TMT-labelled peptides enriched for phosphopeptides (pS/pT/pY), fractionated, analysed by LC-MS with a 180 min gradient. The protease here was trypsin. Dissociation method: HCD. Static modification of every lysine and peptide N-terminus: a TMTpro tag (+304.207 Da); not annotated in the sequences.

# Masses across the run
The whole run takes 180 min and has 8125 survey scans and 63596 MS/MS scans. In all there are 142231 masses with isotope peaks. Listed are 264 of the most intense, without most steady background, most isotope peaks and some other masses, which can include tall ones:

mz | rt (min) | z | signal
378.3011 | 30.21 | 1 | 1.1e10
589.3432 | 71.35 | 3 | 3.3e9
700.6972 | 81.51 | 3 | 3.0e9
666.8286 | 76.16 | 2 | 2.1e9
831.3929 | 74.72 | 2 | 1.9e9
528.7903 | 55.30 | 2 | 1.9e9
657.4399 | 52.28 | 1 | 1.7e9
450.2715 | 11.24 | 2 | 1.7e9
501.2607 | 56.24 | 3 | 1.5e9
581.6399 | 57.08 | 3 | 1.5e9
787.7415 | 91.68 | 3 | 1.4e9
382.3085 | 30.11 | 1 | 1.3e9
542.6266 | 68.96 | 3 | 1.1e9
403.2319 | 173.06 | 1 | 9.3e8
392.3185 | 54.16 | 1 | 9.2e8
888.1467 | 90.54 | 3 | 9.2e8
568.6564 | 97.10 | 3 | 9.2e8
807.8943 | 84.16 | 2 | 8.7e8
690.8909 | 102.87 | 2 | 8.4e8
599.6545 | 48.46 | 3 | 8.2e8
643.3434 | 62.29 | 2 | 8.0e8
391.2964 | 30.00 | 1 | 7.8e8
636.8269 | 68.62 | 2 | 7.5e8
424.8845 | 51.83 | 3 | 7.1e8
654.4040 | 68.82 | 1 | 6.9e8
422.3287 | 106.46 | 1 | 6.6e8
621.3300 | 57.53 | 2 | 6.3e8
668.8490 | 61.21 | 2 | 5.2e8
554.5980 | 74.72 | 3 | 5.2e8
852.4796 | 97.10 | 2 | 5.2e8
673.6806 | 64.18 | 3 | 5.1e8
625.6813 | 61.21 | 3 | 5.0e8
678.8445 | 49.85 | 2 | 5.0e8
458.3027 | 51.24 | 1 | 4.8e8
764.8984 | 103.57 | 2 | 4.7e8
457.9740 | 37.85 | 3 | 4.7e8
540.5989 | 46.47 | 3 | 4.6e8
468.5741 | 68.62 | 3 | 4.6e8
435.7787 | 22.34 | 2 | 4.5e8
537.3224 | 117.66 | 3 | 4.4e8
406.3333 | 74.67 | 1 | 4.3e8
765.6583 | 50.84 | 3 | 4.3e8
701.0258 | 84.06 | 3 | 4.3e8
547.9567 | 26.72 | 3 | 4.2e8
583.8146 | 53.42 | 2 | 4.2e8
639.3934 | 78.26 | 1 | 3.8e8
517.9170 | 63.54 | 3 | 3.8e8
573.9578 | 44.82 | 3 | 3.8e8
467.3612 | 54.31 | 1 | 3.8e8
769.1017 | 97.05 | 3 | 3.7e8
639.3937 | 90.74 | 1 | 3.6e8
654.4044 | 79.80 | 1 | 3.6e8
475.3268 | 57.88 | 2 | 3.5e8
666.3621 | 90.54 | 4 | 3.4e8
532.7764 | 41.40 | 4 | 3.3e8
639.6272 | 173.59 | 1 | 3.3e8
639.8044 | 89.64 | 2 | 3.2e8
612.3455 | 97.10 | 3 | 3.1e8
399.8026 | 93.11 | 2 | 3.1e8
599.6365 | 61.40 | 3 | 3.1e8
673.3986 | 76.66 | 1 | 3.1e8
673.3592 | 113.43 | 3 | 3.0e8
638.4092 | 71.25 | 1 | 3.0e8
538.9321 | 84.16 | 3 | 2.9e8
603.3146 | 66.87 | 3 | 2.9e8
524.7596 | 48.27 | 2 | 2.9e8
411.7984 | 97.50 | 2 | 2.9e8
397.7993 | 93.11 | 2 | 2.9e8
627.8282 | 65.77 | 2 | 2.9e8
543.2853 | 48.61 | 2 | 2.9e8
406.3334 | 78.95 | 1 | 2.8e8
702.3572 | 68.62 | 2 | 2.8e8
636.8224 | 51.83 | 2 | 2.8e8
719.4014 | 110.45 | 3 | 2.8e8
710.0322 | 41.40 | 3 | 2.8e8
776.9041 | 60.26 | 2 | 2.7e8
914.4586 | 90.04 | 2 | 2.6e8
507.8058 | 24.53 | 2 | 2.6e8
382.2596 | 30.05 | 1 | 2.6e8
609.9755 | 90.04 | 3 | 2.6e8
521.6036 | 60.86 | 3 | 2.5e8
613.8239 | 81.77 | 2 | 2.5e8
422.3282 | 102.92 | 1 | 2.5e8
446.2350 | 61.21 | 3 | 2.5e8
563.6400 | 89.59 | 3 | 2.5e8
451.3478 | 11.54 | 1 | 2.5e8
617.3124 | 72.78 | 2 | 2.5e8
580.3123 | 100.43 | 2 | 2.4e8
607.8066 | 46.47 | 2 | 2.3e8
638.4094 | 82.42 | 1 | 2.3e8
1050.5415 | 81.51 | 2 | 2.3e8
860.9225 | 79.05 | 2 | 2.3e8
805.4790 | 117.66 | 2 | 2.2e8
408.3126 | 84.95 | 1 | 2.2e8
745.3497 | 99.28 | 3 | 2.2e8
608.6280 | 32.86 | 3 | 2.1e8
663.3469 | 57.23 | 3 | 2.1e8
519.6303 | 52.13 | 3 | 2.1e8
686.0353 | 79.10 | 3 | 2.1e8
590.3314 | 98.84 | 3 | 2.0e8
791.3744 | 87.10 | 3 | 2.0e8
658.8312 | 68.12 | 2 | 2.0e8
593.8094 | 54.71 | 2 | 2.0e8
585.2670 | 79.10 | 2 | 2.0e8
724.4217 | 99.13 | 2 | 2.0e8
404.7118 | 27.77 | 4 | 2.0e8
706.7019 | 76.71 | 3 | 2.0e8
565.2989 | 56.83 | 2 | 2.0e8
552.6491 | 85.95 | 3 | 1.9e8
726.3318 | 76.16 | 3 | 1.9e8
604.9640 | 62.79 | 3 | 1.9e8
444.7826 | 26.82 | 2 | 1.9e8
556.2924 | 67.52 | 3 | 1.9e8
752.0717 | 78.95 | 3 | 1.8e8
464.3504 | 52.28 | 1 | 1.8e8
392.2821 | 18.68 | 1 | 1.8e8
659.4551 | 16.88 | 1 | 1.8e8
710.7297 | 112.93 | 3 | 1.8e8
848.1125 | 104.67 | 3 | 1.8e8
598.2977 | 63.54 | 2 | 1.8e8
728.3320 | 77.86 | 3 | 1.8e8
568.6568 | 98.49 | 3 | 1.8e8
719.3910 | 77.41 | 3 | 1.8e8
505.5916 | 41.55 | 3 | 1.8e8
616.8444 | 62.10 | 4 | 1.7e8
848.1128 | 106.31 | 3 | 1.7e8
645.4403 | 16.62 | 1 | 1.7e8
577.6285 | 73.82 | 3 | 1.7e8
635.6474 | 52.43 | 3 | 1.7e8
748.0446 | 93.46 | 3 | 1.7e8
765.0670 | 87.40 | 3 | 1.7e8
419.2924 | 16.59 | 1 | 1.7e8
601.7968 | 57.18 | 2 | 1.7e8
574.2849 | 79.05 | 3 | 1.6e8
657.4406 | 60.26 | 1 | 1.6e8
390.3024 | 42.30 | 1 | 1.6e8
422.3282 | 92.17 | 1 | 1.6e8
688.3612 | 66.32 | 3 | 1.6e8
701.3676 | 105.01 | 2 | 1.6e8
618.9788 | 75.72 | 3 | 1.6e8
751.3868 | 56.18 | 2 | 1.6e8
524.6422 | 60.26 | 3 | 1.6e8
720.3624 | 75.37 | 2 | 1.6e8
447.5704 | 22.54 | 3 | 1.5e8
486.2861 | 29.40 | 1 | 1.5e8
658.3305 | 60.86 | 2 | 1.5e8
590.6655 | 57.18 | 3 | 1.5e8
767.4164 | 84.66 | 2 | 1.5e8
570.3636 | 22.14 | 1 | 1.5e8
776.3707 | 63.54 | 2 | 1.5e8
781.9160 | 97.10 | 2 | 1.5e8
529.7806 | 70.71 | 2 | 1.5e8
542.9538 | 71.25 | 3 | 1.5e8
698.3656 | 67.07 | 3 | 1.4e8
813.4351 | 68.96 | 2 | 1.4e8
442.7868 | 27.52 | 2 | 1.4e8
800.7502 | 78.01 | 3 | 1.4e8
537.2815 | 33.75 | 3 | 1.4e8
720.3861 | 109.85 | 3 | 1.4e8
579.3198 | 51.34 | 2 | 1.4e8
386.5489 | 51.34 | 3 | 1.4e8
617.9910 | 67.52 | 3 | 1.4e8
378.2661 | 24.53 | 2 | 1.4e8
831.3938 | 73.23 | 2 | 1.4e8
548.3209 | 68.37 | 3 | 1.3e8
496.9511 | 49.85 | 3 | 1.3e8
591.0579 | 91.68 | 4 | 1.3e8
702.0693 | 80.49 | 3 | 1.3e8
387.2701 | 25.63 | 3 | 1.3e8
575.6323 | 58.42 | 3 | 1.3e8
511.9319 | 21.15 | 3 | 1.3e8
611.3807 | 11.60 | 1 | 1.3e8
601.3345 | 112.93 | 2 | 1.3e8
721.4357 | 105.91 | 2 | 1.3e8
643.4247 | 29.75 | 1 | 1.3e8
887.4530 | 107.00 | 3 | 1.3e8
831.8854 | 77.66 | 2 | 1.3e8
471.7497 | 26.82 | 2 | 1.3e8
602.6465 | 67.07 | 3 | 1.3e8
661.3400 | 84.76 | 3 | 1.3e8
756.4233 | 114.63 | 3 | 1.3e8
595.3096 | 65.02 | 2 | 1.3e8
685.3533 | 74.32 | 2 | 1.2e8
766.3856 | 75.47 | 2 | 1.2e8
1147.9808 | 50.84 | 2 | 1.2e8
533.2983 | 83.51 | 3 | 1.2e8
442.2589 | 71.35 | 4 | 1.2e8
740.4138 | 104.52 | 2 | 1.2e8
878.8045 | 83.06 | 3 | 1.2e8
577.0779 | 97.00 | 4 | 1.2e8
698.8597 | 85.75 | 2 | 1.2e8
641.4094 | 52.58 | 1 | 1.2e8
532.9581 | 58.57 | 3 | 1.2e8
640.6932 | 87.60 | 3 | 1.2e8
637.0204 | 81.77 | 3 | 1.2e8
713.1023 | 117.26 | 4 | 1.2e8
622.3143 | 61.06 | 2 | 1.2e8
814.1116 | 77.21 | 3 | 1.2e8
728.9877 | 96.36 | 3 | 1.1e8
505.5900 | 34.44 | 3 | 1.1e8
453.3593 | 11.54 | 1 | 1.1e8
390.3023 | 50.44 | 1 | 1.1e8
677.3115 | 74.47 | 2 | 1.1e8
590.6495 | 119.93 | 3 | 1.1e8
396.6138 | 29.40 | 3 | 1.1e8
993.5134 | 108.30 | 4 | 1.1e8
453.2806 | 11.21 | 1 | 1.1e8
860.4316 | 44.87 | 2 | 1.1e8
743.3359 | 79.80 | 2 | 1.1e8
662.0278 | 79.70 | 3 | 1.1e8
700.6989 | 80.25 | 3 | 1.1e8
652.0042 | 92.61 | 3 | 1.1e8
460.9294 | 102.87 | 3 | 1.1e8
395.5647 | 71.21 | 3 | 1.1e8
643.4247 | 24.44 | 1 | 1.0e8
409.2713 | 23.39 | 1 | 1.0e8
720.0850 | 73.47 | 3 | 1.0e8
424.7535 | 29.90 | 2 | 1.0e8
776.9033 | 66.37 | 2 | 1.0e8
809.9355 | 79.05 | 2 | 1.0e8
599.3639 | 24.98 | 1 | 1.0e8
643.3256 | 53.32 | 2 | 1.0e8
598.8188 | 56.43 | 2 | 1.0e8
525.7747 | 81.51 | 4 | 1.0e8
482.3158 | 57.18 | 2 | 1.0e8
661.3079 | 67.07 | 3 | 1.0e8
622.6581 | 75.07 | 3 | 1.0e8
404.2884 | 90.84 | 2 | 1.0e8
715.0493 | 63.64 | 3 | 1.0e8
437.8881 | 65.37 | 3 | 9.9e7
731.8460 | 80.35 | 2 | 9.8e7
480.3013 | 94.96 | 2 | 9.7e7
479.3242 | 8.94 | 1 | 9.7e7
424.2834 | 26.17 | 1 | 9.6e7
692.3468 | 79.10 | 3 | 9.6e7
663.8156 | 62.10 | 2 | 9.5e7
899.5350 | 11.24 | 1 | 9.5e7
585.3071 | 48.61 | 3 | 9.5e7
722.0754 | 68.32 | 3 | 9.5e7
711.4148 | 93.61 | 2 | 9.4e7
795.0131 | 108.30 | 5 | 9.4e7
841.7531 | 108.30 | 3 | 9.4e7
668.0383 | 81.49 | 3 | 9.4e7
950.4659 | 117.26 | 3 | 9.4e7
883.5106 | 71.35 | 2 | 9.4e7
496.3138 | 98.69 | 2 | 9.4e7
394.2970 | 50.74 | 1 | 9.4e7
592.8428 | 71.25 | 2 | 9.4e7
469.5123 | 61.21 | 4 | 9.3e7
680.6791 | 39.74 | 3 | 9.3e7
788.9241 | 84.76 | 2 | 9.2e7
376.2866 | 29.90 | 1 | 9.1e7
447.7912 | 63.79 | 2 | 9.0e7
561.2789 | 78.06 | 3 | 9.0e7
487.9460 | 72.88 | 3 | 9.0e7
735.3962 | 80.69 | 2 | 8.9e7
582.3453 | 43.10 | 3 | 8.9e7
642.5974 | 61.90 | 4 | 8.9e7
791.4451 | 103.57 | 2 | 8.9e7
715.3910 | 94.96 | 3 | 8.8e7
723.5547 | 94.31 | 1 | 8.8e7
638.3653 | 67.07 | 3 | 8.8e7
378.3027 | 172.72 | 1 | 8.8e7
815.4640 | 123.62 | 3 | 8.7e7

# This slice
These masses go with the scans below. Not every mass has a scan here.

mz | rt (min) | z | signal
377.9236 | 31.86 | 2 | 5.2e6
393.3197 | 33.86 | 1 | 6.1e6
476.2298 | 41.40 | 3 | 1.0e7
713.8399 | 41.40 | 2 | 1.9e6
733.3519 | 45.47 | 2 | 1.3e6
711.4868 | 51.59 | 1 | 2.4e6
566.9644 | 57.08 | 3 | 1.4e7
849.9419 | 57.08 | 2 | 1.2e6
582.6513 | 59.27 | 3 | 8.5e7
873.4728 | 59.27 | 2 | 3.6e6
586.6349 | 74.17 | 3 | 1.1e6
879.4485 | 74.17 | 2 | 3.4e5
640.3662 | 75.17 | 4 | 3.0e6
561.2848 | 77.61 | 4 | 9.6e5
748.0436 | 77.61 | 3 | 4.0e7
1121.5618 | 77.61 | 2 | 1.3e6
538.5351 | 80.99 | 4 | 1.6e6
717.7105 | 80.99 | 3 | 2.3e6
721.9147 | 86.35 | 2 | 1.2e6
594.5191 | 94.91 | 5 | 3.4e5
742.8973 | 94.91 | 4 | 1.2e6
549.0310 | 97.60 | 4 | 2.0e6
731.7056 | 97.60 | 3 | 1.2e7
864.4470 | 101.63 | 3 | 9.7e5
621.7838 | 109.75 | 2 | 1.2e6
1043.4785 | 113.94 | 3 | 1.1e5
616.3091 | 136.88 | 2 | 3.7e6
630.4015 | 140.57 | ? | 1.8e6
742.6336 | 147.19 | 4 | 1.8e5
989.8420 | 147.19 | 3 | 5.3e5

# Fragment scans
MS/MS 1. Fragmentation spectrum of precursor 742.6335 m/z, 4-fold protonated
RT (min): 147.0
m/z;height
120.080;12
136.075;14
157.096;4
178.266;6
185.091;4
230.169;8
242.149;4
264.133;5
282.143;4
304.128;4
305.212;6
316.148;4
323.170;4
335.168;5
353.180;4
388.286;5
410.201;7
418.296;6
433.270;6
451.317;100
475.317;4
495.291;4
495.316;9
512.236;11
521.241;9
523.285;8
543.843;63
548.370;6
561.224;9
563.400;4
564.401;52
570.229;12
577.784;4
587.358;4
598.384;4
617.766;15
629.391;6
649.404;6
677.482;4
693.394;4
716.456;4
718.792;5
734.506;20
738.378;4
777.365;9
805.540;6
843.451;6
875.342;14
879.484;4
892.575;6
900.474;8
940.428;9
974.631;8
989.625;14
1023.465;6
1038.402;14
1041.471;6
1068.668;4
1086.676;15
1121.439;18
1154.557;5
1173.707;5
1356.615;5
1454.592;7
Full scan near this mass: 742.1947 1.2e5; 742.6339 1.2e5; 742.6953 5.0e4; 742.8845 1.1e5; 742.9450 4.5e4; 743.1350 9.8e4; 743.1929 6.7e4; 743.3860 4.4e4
Leading candidate: SDSS[+79.9663]GGYTLSDVIQSPPSAGLLK (confidence 50%); alternatively SDS[+79.9663]SGGYTLSDVIQSPPSAGLLK (confidence 30%); alternatively S[+79.9663]DSSGGYTLSDVIQSPPSAGLLK (confidence 15%)
Peak labels, assuming the first:
ion	m/z
immonium Y	136.075
internal SP-CO	157.096
internal SP	185.091
internal IQ	242.149
internal SPP-H2O	264.133
internal SPP	282.143
cleaved tag	305.212
internal LSD	316.148
internal PPSA	353.180
internal QSPP	410.201
y1	451.317
y7++	495.316
internal PPSAGL	523.285
y8++	543.843
y2	564.401
y9++	587.358
y3	677.482
y4	734.506
parent-NH3++++	738.378
b6-H3PO4	777.365
y5	805.540
b6	875.342
y6	892.575
b7-H3PO4	940.428
y7	989.625
b7	1038.402
b8-H3PO4	1041.471
y8-H2O	1068.668
y8	1086.676
b8-H2O	1121.439
b9-H3PO4	1154.557
y9	1173.707
b11-H3PO4	1356.615
b11	1454.592

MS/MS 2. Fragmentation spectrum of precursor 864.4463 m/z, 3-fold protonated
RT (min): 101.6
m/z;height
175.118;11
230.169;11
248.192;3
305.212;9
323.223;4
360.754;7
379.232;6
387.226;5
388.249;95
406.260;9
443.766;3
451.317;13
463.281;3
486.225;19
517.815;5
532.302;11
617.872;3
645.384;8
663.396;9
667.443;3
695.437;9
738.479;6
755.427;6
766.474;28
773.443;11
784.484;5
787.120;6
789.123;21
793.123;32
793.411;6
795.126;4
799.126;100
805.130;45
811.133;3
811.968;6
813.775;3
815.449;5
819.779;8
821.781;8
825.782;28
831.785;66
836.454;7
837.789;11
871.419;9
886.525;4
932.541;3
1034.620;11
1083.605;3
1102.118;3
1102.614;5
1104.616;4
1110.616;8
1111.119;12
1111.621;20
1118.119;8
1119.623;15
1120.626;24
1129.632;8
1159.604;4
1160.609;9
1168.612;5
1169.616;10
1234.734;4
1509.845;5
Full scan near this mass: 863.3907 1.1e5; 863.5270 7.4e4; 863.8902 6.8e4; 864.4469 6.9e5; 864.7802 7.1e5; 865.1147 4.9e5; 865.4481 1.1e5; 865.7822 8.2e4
Leading candidate: TGS[+79.9663]LQLSSTSIGTSS[+79.9663]LKR (confidence 40%); alternatively TGS[+79.9663]LQLSSTSIGTS[+79.9663]SLKR (confidence 35%); alternatively TGS[+79.9663]LQLSSTSIGT[+79.9663]SSLKR (confidence 20%)
Peak labels, assuming the first:
ion	m/z
y1	175.118
cleaved tag	305.212
y3++	360.754
b1	406.260
b2	463.281
y7-H3PO4++	517.815
b3-H3PO4	532.302
y9-H3PO4++	617.872
b4-H3PO4	645.384
y12-H3PO4++	755.427
b5-H3PO4	773.443
y13-H3PO4++	811.968
parent-H3PO4+++	831.785
b5	871.419
b6-H3PO4	886.525
y15-H3PO4++	932.541
y7-H3PO4	1034.620
y9-H3PO4	1234.734
y12-H3PO4	1509.845

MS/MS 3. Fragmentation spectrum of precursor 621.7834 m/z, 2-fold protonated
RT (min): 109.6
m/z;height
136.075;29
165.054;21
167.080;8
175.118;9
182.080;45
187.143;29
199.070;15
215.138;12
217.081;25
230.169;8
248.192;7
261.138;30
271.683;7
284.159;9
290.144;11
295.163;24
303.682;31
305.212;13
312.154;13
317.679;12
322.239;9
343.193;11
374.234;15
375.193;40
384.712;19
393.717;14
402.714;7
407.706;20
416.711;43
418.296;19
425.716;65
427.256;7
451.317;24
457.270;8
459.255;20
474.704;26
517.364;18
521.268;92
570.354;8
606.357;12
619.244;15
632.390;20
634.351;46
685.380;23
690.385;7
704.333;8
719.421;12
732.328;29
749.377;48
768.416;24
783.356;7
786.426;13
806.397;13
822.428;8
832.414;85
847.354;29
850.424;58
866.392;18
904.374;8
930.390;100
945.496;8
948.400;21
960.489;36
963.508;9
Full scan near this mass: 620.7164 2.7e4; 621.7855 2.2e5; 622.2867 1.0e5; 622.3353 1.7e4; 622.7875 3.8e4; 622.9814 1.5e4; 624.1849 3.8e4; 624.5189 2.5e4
Leading candidate: S[+79.9663]M[+15.9949]LDTLY (confidence 99%)
Peak labels:
ion	m/z
immonium Y	136.075
y1	182.080
y2	295.163
cleaved tag	305.212
b2-H3PO4	521.268
b2	619.244
b3-H3PO4	634.351
a3	704.333
b3	732.328
b4-H3PO4	749.377
b4-CH4SO	783.356
b4	847.354
b5-H3PO4	850.424
b5-H2O	930.390
b5	948.400
b6-H3PO4	963.508

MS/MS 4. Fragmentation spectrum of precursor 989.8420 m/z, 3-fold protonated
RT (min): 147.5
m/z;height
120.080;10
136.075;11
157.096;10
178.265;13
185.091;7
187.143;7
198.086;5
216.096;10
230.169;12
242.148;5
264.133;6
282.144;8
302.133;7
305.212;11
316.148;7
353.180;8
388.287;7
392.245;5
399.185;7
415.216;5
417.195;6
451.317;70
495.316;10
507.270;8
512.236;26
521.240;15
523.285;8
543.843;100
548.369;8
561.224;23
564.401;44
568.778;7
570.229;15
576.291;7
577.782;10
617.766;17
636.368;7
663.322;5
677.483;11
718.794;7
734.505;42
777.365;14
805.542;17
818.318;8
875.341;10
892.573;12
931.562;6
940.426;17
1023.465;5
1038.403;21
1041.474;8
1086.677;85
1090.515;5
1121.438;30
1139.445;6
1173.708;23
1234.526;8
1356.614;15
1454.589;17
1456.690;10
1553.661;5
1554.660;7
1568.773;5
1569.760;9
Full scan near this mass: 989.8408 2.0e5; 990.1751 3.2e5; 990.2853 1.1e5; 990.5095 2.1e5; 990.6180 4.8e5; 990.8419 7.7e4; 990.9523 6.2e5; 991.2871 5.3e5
Leading candidate: SDS[+79.9663]SGGYTLSDVIQSPPSAGLLK (confidence 80%); alternatively SDSS[+79.9663]GGYTLSDVIQSPPSAGLLK (confidence 20%)
Peak labels, assuming the first:
ion	m/z
immonium Y	136.075
internal SP-CO	157.096
internal SP	185.091
internal QS-H2O	198.086
internal QS	216.096
internal IQ	242.148
internal SPP-H2O	264.133
internal SPP	282.144
internal SDV	302.133
cleaved tag	305.212
internal LSD	316.148
internal PPSA	353.180
b1	392.245
internal LSDV	415.216
internal TLSD	417.195
y1	451.317
y7++	495.316
b2	507.270
internal PPSAGL	523.285
y8++	543.843
y2	564.401
b3-H3PO4	576.291
b4-H3PO4	663.322
y3	677.483
y4	734.505
b6-H3PO4	777.365
y5	805.542
b5	818.318
b6	875.341
y6	892.573
b7-H3PO4	940.426
b7	1038.403
b8-H3PO4	1041.474
y8	1086.677
b8-H2O	1121.438
b8	1139.445
y9	1173.708
b9-H2O	1234.526
b11-H3PO4	1356.614
b11	1454.589
b12	1553.661
b12 isotope	1554.660
b13-H3PO4	1568.773

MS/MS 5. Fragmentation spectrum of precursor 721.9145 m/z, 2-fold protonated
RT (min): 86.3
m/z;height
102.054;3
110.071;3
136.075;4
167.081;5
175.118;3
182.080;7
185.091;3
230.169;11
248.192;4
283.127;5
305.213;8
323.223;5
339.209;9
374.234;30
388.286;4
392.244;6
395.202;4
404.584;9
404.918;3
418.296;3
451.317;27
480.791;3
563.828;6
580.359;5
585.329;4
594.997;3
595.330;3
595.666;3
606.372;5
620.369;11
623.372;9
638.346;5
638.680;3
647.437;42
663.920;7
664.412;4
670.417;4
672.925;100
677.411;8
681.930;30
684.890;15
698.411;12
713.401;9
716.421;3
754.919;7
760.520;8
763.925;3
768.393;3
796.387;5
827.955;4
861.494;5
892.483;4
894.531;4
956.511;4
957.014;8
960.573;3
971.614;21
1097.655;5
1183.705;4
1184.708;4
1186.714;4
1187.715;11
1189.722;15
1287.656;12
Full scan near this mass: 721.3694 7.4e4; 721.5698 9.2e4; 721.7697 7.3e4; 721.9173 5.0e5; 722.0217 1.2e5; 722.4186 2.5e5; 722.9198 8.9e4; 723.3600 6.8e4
Leading candidate: S[+79.9663]PNLPVK (confidence 98%)
Peak labels:
ion	m/z
cleaved tag	305.213
y1	451.317
b3-H3PO4	585.329
y3	647.437
parent-H3PO4++	672.925
b4-H3PO4	698.411
parent-NH3++	713.401
y4	760.520
a4	768.393
b4	796.387
b6-H3PO4	894.531
y6	971.614

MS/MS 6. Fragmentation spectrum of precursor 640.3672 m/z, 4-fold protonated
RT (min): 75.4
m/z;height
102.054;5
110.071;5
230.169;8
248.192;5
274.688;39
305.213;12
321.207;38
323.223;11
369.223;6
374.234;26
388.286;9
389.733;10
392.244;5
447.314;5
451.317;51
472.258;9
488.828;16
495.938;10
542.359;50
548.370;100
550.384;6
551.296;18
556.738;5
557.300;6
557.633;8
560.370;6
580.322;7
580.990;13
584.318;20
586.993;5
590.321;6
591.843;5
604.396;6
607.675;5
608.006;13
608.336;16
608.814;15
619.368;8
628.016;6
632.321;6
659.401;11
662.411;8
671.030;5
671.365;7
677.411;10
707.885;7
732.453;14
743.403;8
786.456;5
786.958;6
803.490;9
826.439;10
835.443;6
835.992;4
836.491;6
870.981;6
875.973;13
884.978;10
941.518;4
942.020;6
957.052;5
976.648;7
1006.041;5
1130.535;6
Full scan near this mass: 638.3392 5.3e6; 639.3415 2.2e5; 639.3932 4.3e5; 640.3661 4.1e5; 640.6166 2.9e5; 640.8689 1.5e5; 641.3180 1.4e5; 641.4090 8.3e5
Leading candidate: KRT[+79.9663]PNEAPSVLEPK (confidence 99%)
Peak labels:
ion	m/z
immonium E	102.054
y2++	274.688
cleaved tag	305.213
b2++	447.314
y1	451.317
b6+++	472.258
b3-H3PO4++	488.828
b7+++	495.938
y2	548.370
b9+++	557.300
b9+++ isotope	557.633
b10+++	590.321
b11+++	628.016
y3-H2O	659.401
b12+++	671.030
b12+++ isotope	671.365
y3	677.411
b6++	707.885
b7++	743.403
b9-H3PO4++	786.456
b9-H3PO4++ isotope	786.958
b9-H2O++	826.439
b9++	835.443
b10-H3PO4++	835.992
b10-H3PO4++ isotope	836.491
b10-H2O++	875.973
b10++	884.978
b11++	941.518
b11++ isotope	942.020
b12-H3PO4++	957.052
b3-H3PO4	976.648
b12++	1006.041

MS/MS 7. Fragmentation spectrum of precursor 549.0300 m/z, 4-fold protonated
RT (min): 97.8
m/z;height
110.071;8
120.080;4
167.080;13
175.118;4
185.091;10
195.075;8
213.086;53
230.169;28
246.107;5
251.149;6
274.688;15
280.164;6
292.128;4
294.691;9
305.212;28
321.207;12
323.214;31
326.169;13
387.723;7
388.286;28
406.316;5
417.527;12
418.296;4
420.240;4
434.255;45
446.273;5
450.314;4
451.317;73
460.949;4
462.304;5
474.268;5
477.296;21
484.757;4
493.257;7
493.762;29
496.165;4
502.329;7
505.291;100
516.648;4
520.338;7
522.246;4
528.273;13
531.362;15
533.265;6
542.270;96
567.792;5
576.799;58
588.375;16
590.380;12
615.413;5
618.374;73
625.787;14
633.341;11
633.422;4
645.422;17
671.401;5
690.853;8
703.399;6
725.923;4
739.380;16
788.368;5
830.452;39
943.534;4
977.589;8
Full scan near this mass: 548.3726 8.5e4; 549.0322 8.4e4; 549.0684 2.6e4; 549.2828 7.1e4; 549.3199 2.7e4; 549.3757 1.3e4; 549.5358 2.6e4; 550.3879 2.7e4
Leading candidate: EALPDLPS[+79.9663]PDADHK (confidence 95%)
Peak labels:
ion	m/z
immonium H	110.071
internal PD-CO	185.091
internal PD	213.086
y2++	294.691
cleaved tag	305.212
internal LPD	326.169
y4++	387.723
y8+++	417.527
b1	434.255
y1	451.317
a2	477.296
y6-H2O++	484.757
y6++	493.762
b2	505.291
y7-H3PO4++	528.273
y8-H3PO4++	576.799
y2	588.375
a3	590.380
b3	618.374
y8++	625.787
y9-H3PO4++	633.341
y10-H3PO4++	690.853
y3	703.399
y11-H3PO4++	739.380
y11++	788.368
b5	830.452
b6	943.534

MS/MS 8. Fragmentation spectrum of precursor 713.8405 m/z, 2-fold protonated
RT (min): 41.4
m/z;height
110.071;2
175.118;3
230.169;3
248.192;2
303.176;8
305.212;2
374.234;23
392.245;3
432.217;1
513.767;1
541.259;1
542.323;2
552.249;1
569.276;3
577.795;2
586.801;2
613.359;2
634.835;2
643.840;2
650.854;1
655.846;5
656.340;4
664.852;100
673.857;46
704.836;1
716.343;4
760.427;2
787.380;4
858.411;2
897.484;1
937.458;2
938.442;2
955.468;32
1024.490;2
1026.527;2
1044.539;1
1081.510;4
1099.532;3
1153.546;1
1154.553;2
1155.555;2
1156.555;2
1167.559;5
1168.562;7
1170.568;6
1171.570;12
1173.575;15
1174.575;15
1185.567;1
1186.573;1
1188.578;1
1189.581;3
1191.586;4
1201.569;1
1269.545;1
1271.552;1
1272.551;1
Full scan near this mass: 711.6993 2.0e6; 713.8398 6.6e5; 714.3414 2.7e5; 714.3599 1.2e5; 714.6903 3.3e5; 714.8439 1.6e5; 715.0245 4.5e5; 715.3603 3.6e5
Leading candidate: S[+79.9663]PAAFHEQR (confidence 99%)
Peak labels:
ion	m/z
immonium H	110.071
y1	175.118
y2	303.176
cleaved tag	305.212
y3	432.217
b7-H3PO4++	513.767
b3-H3PO4	542.323
y4-NH3	552.249
y4	569.276
b8-H3PO4++	577.795
b4-H3PO4	613.359
parent-H3PO4++	664.852
parent-H2O++	704.836
y5	716.343
b5-H3PO4	760.427
y6	787.380
b6-H3PO4	897.484
y8-H2O	937.458
y8-NH3	938.442
y8	955.468
b7-H3PO4	1026.527

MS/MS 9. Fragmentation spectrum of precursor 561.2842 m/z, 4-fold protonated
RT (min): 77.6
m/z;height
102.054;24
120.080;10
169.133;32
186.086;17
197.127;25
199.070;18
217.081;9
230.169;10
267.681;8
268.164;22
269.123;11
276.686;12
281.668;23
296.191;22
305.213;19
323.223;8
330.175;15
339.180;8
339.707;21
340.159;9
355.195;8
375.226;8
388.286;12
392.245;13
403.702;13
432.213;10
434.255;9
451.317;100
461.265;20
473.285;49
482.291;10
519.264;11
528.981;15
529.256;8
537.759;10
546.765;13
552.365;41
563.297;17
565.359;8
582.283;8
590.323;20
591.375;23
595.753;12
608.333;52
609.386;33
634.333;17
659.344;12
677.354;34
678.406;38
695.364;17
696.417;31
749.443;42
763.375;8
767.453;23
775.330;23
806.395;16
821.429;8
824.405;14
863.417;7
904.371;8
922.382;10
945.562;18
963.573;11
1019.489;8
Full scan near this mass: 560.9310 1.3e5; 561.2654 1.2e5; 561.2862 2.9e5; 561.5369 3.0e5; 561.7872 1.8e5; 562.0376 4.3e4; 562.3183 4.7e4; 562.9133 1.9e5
Leading candidate: SS[+79.9663]FSEGQTAPVASGTK (confidence 95%)
Peak labels:
ion	m/z
immonium E	102.054
immonium F	120.080
internal PV-CO	169.133
internal GQ	186.086
internal PV	197.127
internal SE-H2O	199.070
internal SE	217.081
y2-H2O++	267.681
internal APV	268.164
y2++	276.686
y3-H2O++	296.191
cleaved tag	305.213
y4-H2O++	339.707
internal PVAS	355.195
y5-H2O++	375.226
b1	392.245
y1	451.317
b2-H3PO4	461.265
y7-H2O++	473.285
y7++	482.291
y2	552.365
y3-H2O	591.375
b3-H3PO4	608.333
y3	609.386
y4-H2O	678.406
b4-H3PO4	695.364
y4	696.417
y5-H2O	749.443
y5	767.453
b4-H2O	775.330
b5-H3PO4	824.405
b5-H2O	904.371
b5	922.382
y7-H2O	945.562
y7	963.573

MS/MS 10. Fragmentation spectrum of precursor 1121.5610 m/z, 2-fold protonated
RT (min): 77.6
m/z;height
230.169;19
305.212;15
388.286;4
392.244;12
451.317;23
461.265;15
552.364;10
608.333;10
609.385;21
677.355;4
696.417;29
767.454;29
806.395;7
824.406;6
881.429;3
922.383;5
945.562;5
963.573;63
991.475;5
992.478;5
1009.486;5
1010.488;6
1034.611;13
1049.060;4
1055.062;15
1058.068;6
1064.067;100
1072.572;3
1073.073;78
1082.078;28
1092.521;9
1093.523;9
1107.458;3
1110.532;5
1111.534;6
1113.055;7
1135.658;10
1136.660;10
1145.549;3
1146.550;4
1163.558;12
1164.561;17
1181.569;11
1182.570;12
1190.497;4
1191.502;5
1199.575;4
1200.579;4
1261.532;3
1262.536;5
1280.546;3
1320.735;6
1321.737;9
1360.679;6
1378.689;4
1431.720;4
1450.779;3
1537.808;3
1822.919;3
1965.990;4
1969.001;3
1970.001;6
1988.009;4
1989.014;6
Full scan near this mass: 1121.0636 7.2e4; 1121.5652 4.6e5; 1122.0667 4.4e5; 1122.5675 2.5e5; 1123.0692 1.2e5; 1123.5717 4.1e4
The same neutral mass as scan 9, in a different charge state and at about the same time. The peaks in common include that scan's b1, b5, y1, y2, y3, y4, y5 and y7.
Leading candidate: SS[+79.9663]FSEGQTAPVASGTK (confidence 85%); alternatively SSFS[+79.9663]EGQTAPVASGTK (confidence 10%)
Peak labels, assuming the first:
ion	m/z
cleaved tag	305.212
b1	392.244
y1	451.317
b2-H3PO4	461.265
y2	552.364
b3-H3PO4	608.333
y3	609.385
y4	696.417
y5	767.454
b5-H3PO4	824.406
b6-H3PO4	881.429
b5	922.383
y7-H2O	945.562
y7	963.573
b7-H3PO4	1009.486
y8	1034.611
parent-H3PO4++	1072.572
b7	1107.458
b8-H3PO4	1110.532
b8-H3PO4 isotope	1111.534
parent-NH3++	1113.055
y9	1135.658
y9 isotope	1136.660
b9-H3PO4	1181.569
b9-H3PO4 isotope	1182.570
b8-H2O	1190.497
b8-H2O isotope	1191.502
b9-H2O	1261.532
b9-H2O isotope	1262.536
y11	1320.735
y11 isotope	1321.737

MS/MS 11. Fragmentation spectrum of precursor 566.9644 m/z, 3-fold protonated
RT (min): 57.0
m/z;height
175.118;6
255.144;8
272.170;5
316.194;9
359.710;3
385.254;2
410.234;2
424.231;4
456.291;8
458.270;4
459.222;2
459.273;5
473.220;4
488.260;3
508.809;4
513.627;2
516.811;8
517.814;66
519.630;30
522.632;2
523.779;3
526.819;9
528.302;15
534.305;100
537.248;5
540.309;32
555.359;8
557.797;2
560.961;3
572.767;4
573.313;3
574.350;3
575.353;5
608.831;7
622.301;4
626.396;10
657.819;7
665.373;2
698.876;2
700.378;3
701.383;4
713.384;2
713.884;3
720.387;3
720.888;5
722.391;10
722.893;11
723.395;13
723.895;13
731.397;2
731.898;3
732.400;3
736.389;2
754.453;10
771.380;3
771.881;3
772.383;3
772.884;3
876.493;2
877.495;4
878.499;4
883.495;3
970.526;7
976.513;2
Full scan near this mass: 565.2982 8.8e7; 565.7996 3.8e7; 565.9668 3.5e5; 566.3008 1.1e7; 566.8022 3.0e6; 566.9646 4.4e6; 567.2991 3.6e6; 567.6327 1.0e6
Leading candidate: RTS[+79.9663]SEQAVALPR (confidence 80%); alternatively RT[+79.9663]SSEQAVALPR (confidence 20%)
Peak labels, assuming the first:
ion	m/z
y1	175.118
y2-NH3	255.144
y2	272.170
b3-H3PO4++	316.194
b4-H3PO4++	359.710
y3	385.254
b5-H3PO4++	424.231
y4	456.291
b5++	473.220
b6-H3PO4++	488.260
b7-H3PO4++	523.779
parent-H3PO4+++	534.305
b6++	537.248
y5	555.359
parent-H2O+++	560.961
b7++	572.767
b8-H3PO4++	573.313
b9-H3PO4++	608.831
b8++	622.301
y6	626.396
b9++	657.819
b10-H3PO4++	665.373
y7	754.453
y8	883.495
y9	970.526

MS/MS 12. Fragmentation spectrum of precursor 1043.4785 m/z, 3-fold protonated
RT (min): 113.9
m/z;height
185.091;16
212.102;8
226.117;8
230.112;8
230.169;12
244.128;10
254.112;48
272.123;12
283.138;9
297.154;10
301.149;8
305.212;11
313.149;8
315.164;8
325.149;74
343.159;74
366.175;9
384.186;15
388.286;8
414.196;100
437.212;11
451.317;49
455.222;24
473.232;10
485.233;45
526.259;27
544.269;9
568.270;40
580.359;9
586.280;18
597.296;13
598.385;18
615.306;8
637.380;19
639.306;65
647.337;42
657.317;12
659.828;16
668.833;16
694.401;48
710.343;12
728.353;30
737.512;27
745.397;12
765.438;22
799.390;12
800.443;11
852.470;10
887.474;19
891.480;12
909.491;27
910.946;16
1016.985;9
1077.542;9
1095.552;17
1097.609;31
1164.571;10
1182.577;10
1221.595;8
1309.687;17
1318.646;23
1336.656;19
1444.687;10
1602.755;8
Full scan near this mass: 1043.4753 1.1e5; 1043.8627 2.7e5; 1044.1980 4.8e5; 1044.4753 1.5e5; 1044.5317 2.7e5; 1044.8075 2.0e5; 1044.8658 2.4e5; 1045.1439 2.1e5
Leading candidate: MPM[+15.9949]GAAERGAGPQS[+79.9663]SAAPWAGS[+79.9663]EK (confidence 15%); alternatively M[+15.9949]PMGAAERGAGPQSS[+79.9663]AAPWAGS[+79.9663]EK (confidence 15%); alternatively M[+15.9949]PMGAAERGAGPQS[+79.9663]SAAPWAGS[+79.9663]EK (confidence 10%); alternatively M[+15.9949]PMGAAERGAGPQS[+79.9663]S[+79.9663]AAPWAGSEK (confidence 5%)
Peak labels, assuming the first:
ion	m/z
cleaved tag	305.212
y1	451.317
y2	580.359
b8	1164.571
b9	1221.595

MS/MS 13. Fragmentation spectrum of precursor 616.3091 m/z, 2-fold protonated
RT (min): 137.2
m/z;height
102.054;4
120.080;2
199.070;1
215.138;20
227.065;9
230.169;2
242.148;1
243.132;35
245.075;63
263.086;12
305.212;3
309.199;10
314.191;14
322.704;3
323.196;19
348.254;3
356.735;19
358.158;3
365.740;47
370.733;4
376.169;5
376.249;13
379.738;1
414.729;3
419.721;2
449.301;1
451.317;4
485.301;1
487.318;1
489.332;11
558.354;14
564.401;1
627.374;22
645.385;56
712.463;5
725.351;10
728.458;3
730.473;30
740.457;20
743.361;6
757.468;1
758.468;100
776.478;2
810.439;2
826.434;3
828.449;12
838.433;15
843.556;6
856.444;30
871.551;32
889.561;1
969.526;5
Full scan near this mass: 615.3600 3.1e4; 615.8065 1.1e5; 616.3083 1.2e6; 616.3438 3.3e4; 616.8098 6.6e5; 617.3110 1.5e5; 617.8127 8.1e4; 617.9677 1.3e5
Leading candidate: ALS[+79.9663]SILED (confidence 99%)
Peak labels:
ion	m/z
immonium E	102.054
internal LE-CO	215.138
internal LE	243.132
y2-H2O	245.075
y2	263.086
cleaved tag	305.212
a1	348.254
y3-H2O	358.158
y3	376.169
b1	376.249
b2	489.332
b3-H3PO4	558.354
b4-H3PO4	645.385
b4-H2O	725.351
b4	743.361
b5-H3PO4	758.468
a5	828.449
b5-H2O	838.433
b5	856.444
b6-H3PO4	871.551
b6	969.526

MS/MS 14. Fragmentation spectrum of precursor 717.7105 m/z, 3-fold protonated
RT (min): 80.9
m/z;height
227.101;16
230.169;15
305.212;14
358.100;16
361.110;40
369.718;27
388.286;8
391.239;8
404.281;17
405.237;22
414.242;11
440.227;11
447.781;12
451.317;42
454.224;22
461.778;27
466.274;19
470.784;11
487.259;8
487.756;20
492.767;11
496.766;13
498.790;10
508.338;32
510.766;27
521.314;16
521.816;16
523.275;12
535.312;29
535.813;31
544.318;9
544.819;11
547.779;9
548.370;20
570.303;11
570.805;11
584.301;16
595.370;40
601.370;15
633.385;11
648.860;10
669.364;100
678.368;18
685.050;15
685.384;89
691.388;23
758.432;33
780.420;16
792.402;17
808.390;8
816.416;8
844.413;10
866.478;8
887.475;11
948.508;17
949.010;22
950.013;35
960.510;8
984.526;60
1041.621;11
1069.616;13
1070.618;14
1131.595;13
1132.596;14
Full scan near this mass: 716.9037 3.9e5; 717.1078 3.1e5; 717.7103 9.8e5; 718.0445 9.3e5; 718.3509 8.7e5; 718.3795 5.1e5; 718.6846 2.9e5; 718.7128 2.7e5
Leading candidate: RAS[+79.9663]HALFPEYSGK (confidence 90%)
Peak labels:
ion	m/z
cleaved tag	305.212
b4-H3PO4++	369.718
b5-H3PO4++	405.237
y1	451.317
b5++	454.224
b6-H3PO4++	461.778
y6++	492.767
y2	508.338
b6++	510.766
b7-H3PO4++	535.312
b7-H3PO4++ isotope	535.813
b7++	584.301
y3	595.370
b3-H3PO4	601.370
parent-H3PO4+++	685.050
y4	758.432
y5	887.475
y6	984.526
b7-H3PO4	1069.616
b7-H3PO4 isotope	1070.618
y7	1131.595
y7 isotope	1132.596

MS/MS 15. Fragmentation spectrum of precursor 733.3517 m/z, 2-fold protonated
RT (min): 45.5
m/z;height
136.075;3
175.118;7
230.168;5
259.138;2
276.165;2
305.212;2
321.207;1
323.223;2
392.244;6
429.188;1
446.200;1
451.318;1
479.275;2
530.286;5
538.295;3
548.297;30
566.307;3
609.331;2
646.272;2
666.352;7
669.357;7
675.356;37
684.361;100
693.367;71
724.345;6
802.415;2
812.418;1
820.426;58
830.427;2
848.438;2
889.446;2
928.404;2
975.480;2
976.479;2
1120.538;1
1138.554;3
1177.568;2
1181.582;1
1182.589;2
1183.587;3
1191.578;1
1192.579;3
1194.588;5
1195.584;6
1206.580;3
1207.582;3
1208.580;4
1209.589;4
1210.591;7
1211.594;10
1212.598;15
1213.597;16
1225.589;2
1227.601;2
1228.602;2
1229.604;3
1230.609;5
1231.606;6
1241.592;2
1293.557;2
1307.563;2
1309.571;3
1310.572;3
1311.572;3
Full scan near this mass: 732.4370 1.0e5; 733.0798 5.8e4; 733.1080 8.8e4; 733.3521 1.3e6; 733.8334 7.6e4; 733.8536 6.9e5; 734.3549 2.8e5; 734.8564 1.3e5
Leading candidate: SSS[+79.9663]PGGAYVTR (confidence 99%)
Peak labels:
ion	m/z
immonium Y	136.075
y1	175.118
y2-NH3	259.138
y2	276.165
cleaved tag	305.212
b1	392.244
internal PGGAY	446.200
b2	479.275
y4	538.295
b3-H3PO4	548.297
y5	609.331
b3	646.272
y6	666.352
parent-H3PO4++	684.361
parent-H2O++	724.345
y8-H2O	802.415
y8	820.426
b7-H3PO4	830.427
y9-H3PO4	889.446
b7	928.404
y10-H3PO4	976.479

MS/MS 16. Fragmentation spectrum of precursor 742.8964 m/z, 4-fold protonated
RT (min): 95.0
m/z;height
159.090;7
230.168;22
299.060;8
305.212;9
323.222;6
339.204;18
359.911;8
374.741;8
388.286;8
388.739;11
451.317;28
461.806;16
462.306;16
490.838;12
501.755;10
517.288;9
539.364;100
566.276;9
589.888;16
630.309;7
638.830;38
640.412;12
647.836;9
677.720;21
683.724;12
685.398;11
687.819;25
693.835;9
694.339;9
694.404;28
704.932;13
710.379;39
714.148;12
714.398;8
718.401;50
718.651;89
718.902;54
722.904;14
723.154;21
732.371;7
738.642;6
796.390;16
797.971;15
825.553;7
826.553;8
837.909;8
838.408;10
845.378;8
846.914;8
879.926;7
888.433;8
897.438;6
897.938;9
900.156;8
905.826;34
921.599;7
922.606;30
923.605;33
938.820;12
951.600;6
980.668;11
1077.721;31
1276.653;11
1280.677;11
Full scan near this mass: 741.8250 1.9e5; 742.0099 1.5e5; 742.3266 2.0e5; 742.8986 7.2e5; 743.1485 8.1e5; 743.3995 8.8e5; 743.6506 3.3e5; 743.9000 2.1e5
Leading candidate: RFS[+79.9663]VQEQDWETTPPKK (confidence 98%)
Peak labels:
ion	m/z
immonium W	159.090
cleaved tag	305.212
b3-H3PO4++	339.204
y4+++	359.911
b4-H3PO4++	388.739
y1	451.317
y3++	490.838
b5++	501.755
b6-H3PO4++	517.288
y4++	539.364
b6++	566.276
y5++	589.888
b7++	630.309
b8-H3PO4++	638.830
y6++	640.412
b8++	687.819
y7++	704.932
parent-H3PO4++++	718.401
parent-H3PO4++++ isotope	718.651
parent-H3PO4++++ 2nd isotope	718.902
parent-NH3++++	738.642
b10-H3PO4++	796.390
y8++	797.971
b10++	845.378
b11-H3PO4++	846.914
b12-H3PO4++	897.438
b12-H3PO4++ isotope	897.938
y3	980.668
y4	1077.721
b8-H3PO4	1276.653

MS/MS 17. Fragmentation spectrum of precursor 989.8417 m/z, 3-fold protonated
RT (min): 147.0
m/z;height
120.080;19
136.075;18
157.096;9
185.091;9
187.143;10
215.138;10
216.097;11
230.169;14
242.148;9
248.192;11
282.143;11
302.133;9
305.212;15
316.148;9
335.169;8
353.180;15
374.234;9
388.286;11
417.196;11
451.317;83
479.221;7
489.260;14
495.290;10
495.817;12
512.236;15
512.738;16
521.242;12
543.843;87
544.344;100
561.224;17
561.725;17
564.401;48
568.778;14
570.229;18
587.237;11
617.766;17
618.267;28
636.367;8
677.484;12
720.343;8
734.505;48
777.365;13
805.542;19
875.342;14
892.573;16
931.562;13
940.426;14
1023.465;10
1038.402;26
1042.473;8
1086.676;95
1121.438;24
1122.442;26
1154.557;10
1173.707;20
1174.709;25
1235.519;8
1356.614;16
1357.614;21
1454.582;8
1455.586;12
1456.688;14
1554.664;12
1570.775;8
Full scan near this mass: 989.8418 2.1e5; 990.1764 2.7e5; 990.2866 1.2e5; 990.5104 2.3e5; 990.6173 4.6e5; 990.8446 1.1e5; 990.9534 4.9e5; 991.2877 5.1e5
Leading candidate: S[+79.9663]DSSGGYTLSDVIQSPPSAGLLK (confidence 90%)
Peak labels:
ion	m/z
immonium Y	136.075
internal SP-CO	157.096
internal SP	185.091
internal TL-CO	187.143
internal TL	215.138
internal QS	216.097
internal IQ	242.148
internal SPP	282.143
internal SDV	302.133
cleaved tag	305.212
internal LSD	316.148
internal PPSA	353.180
internal TLSD	417.196
y1	451.317
b2-H3PO4	489.260
y8++	543.843
y8++ isotope	544.344
y2	564.401
b2	587.237
y3	677.484
b5-H3PO4	720.343
y4	734.505
b6-H3PO4	777.365
y5	805.542
b6	875.342
y6	892.573
b7-H3PO4	940.426
b7	1038.402
y8	1086.676
b8-H2O	1121.438
b8-H2O isotope	1122.442
b9-H3PO4	1154.557
y9	1173.707
y9 isotope	1174.709
b11-H3PO4	1356.614
b11-H3PO4 isotope	1357.614
b11	1454.582
b11 isotope	1455.586

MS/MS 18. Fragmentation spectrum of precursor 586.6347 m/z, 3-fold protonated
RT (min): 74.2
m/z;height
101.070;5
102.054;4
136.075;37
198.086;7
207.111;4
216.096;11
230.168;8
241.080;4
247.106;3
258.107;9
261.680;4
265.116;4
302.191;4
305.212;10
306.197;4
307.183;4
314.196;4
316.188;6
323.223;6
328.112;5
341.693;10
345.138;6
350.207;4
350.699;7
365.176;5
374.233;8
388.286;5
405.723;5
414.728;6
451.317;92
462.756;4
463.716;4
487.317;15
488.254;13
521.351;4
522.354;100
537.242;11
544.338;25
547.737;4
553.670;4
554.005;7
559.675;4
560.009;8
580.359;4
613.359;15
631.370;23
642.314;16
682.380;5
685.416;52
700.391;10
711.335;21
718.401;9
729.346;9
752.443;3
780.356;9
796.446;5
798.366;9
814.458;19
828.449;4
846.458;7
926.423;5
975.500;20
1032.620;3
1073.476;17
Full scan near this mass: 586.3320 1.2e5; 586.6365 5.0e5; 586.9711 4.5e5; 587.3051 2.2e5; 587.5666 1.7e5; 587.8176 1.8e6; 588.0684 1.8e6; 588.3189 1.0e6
Leading candidate: S[+79.9663]LGSSQEYAK (confidence 99%)
Peak labels:
ion	m/z
immonium Q	101.070
immonium E	102.054
immonium Y	136.075
internal SQ-H2O	198.086
internal SQ	216.096
internal QE	258.107
y2++	261.680
cleaved tag	305.212
internal SQE	345.138
y1	451.317
y5-H2O++	462.756
b2-H3PO4	487.317
y2	522.354
b3-H3PO4	544.338
b4-H3PO4	631.370
b3	642.314
y3	685.416
b4-H2O	711.335
b5-H3PO4	718.401
b4	729.346
y4-H2O	796.446
b5-H2O	798.366
y4	814.458
b6-H3PO4	846.458
b6-H2O	926.423
b7-H3PO4	975.500
b7	1073.476

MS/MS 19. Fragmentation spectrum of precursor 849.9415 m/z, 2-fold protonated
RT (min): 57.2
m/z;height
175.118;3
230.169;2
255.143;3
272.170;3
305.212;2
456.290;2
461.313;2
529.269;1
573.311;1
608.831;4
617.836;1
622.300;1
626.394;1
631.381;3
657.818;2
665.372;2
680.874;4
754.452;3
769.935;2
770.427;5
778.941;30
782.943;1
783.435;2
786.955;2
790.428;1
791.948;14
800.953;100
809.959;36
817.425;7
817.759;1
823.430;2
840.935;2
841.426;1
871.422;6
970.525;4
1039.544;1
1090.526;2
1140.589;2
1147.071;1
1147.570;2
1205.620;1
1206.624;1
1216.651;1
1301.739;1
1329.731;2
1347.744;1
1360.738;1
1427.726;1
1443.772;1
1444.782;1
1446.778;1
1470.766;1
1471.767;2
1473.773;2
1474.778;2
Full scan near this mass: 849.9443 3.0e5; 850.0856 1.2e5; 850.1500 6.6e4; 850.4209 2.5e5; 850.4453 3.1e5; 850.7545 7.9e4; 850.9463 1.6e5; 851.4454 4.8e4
Leading candidate: RTS[+79.9663]SEQAVALPR (confidence 90%); alternatively RT[+79.9663]SSEQAVALPR (confidence 10%)
Peak labels, assuming the first:
ion	m/z
y1	175.118
y2-NH3	255.143
y2	272.170
cleaved tag	305.212
y4	456.290
b1	461.313
b8-H3PO4++	573.311
b9-H3PO4++	608.831
b8++	622.300
y6	626.394
b3-H3PO4	631.381
b9++	657.818
b10-H3PO4++	665.372
y7	754.452
parent-H3PO4++	800.953
parent-H2O++	840.935
parent-NH3++	841.426
y9	970.525
y10-H3PO4	1039.544
y11-H3PO4	1140.589
b9-H3PO4	1216.651
b10-H3PO4	1329.731

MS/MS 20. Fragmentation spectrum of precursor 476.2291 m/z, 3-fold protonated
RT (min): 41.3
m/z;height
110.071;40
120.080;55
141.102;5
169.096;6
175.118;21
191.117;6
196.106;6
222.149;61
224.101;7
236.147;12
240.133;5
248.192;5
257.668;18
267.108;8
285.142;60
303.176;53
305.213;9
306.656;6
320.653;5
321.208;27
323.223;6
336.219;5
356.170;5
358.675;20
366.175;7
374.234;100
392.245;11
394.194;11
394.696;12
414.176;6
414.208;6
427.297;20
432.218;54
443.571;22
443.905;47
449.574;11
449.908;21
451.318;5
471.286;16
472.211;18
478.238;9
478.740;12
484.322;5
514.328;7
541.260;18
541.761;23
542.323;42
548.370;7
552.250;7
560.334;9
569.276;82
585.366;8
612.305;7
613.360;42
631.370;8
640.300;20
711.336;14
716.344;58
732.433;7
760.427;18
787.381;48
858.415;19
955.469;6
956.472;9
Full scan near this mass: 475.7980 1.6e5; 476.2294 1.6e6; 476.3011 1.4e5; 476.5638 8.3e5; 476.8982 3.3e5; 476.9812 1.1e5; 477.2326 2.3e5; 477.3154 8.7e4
Same neutral mass as scan 8, at another charge and at about the same time. Shared peaks include that scan's y1, y2, y3, y5, y6 and y8.
Leading candidate: S[+79.9663]PAAFHEQR (confidence 99%)
Peak labels:
ion	m/z
immonium H	110.071
immonium F	120.080
internal PA-CO	141.102
internal PA	169.096
y1	175.118
internal PAA	240.133
internal HE	267.108
y4++	285.142
y2	303.176
cleaved tag	305.213
internal AFH	356.170
y5++	358.675
y6++	394.194
internal FHE	414.176
y3-H2O	414.208
y3	432.218
parent-H3PO4+++	443.571
b2-H3PO4	471.286
b1	472.211
y8++	478.238
b3-H3PO4	542.323
y4-NH3	552.250
a3	612.305
b4-H3PO4	613.360
b3	640.300
b4	711.336
y5	716.344
b5-H3PO4	760.427
y6	787.381
y8	955.469

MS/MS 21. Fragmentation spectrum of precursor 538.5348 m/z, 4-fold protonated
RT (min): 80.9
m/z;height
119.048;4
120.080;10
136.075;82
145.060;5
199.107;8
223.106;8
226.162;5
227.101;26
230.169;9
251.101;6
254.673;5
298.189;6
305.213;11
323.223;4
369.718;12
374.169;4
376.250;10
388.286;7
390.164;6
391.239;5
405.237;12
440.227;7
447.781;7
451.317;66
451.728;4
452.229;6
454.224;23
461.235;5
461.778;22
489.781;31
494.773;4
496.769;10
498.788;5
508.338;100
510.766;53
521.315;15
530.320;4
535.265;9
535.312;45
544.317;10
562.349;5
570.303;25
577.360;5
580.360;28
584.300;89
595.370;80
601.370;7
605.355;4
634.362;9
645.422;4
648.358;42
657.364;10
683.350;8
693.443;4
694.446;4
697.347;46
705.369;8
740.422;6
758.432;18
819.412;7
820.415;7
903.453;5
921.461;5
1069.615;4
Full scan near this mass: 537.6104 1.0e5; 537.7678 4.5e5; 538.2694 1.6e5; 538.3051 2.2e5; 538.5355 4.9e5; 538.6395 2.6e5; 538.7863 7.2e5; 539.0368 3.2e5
The same neutral mass as scan 14, at another charge and at about the same time. Shared peaks include scan 14's b5++, b6++, b7++, y1, y2, y3 and y4.
Leading candidate: RAS[+79.9663]HALFPEYSGK (confidence 95%)
Peak labels:
ion	m/z
immonium F	120.080
immonium Y	136.075
internal SG	145.060
internal PE-CO	199.107
internal YS-CO	223.106
y1++	226.162
internal PE	227.101
internal YS	251.101
y2++	254.673
y3++	298.189
cleaved tag	305.213
b4-H3PO4++	369.718
internal FPE	374.169
internal PEY	390.164
b5-H3PO4++	405.237
y1	451.317
b5++	454.224
b6-H3PO4++	461.778
y2	508.338
b6++	510.766
b7-H3PO4++	535.312
y3-H2O	577.360
b7++	584.300
y3	595.370
b3-H3PO4	601.370
b9-H3PO4++	648.358
b9++	697.347
y4-H2O	740.422
y4	758.432
b7-H3PO4	1069.615

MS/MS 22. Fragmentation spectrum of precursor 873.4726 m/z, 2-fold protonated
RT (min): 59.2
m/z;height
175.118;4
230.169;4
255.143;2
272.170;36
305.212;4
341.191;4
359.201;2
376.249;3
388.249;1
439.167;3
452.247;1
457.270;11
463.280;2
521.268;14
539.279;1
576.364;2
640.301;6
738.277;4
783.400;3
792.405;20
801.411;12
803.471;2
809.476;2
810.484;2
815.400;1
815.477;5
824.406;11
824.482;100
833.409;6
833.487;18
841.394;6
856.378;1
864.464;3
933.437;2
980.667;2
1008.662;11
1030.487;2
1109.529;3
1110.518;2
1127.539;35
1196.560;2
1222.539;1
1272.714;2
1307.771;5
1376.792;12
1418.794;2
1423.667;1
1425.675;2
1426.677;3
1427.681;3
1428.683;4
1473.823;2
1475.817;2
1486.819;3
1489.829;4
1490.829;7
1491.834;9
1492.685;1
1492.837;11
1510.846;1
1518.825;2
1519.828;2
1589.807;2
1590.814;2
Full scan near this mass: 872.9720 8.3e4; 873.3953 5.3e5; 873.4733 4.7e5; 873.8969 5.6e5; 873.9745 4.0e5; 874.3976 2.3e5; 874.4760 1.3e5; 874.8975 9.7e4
Leading candidate: ASLKPSDS[+79.9663]PR (confidence 99%)
Peak labels:
ion	m/z
y1	175.118
y2-NH3	255.143
y2	272.170
cleaved tag	305.212
y3-H3PO4	341.191
b1	376.249
y3	439.167
b2	463.280
b3	576.364
y6-H3PO4	640.301
y6	738.277
parent-H3PO4++	824.482
parent-H2O++	864.464
a4	980.667
b4	1008.662
y9-H3PO4	1272.714
b7	1307.771
b8-H3PO4	1376.792

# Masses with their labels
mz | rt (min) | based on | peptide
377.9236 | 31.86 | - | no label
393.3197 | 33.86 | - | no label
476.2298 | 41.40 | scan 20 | S[+79.9663]PAAFHEQR
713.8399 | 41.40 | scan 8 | S[+79.9663]PAAFHEQR
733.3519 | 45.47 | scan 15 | SSS[+79.9663]PGGAYVTR
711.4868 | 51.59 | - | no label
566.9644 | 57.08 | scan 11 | RTS[+79.9663]SEQAVALPR (site uncertain)
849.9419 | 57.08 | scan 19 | RTS[+79.9663]SEQAVALPR (site uncertain)
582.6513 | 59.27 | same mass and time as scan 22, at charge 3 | ASLKPSDS[+79.9663]PR
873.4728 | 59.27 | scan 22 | ASLKPSDS[+79.9663]PR
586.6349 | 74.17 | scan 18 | S[+79.9663]LGSSQEYAK
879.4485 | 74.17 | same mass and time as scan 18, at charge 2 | S[+79.9663]LGSSQEYAK
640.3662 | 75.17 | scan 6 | KRT[+79.9663]PNEAPSVLEPK
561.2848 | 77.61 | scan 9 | SS[+79.9663]FSEGQTAPVASGTK
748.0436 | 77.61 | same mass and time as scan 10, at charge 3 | SS[+79.9663]FSEGQTAPVASGTK (site uncertain)
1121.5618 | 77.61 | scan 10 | SS[+79.9663]FSEGQTAPVASGTK (site uncertain)
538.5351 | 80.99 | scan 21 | RAS[+79.9663]HALFPEYSGK
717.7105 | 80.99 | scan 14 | RAS[+79.9663]HALFPEYSGK
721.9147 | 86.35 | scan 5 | S[+79.9663]PNLPVK
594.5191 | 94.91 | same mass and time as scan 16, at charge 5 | RFS[+79.9663]VQEQDWETTPPKK
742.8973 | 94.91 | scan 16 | RFS[+79.9663]VQEQDWETTPPKK
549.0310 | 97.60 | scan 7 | EALPDLPS[+79.9663]PDADHK
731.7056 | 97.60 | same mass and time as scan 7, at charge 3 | EALPDLPS[+79.9663]PDADHK
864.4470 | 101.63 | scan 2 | TGS[+79.9663]LQLSSTSIGTSS[+79.9663]LKR (site uncertain)
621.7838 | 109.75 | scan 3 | S[+79.9663]M[+15.9949]LDTLY
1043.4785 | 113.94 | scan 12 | MPM[+15.9949]GAAERGAGPQS[+79.9663]SAAPWAGS[+79.9663]EK (only a guess)
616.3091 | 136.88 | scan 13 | ALS[+79.9663]SILED
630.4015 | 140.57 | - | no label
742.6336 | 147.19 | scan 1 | SDSS[+79.9663]GGYTLSDVIQSPPSAGLLK (site uncertain)
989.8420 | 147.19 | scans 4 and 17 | S[+79.9663]DSSGGYTLSDVIQSPPSAGLLK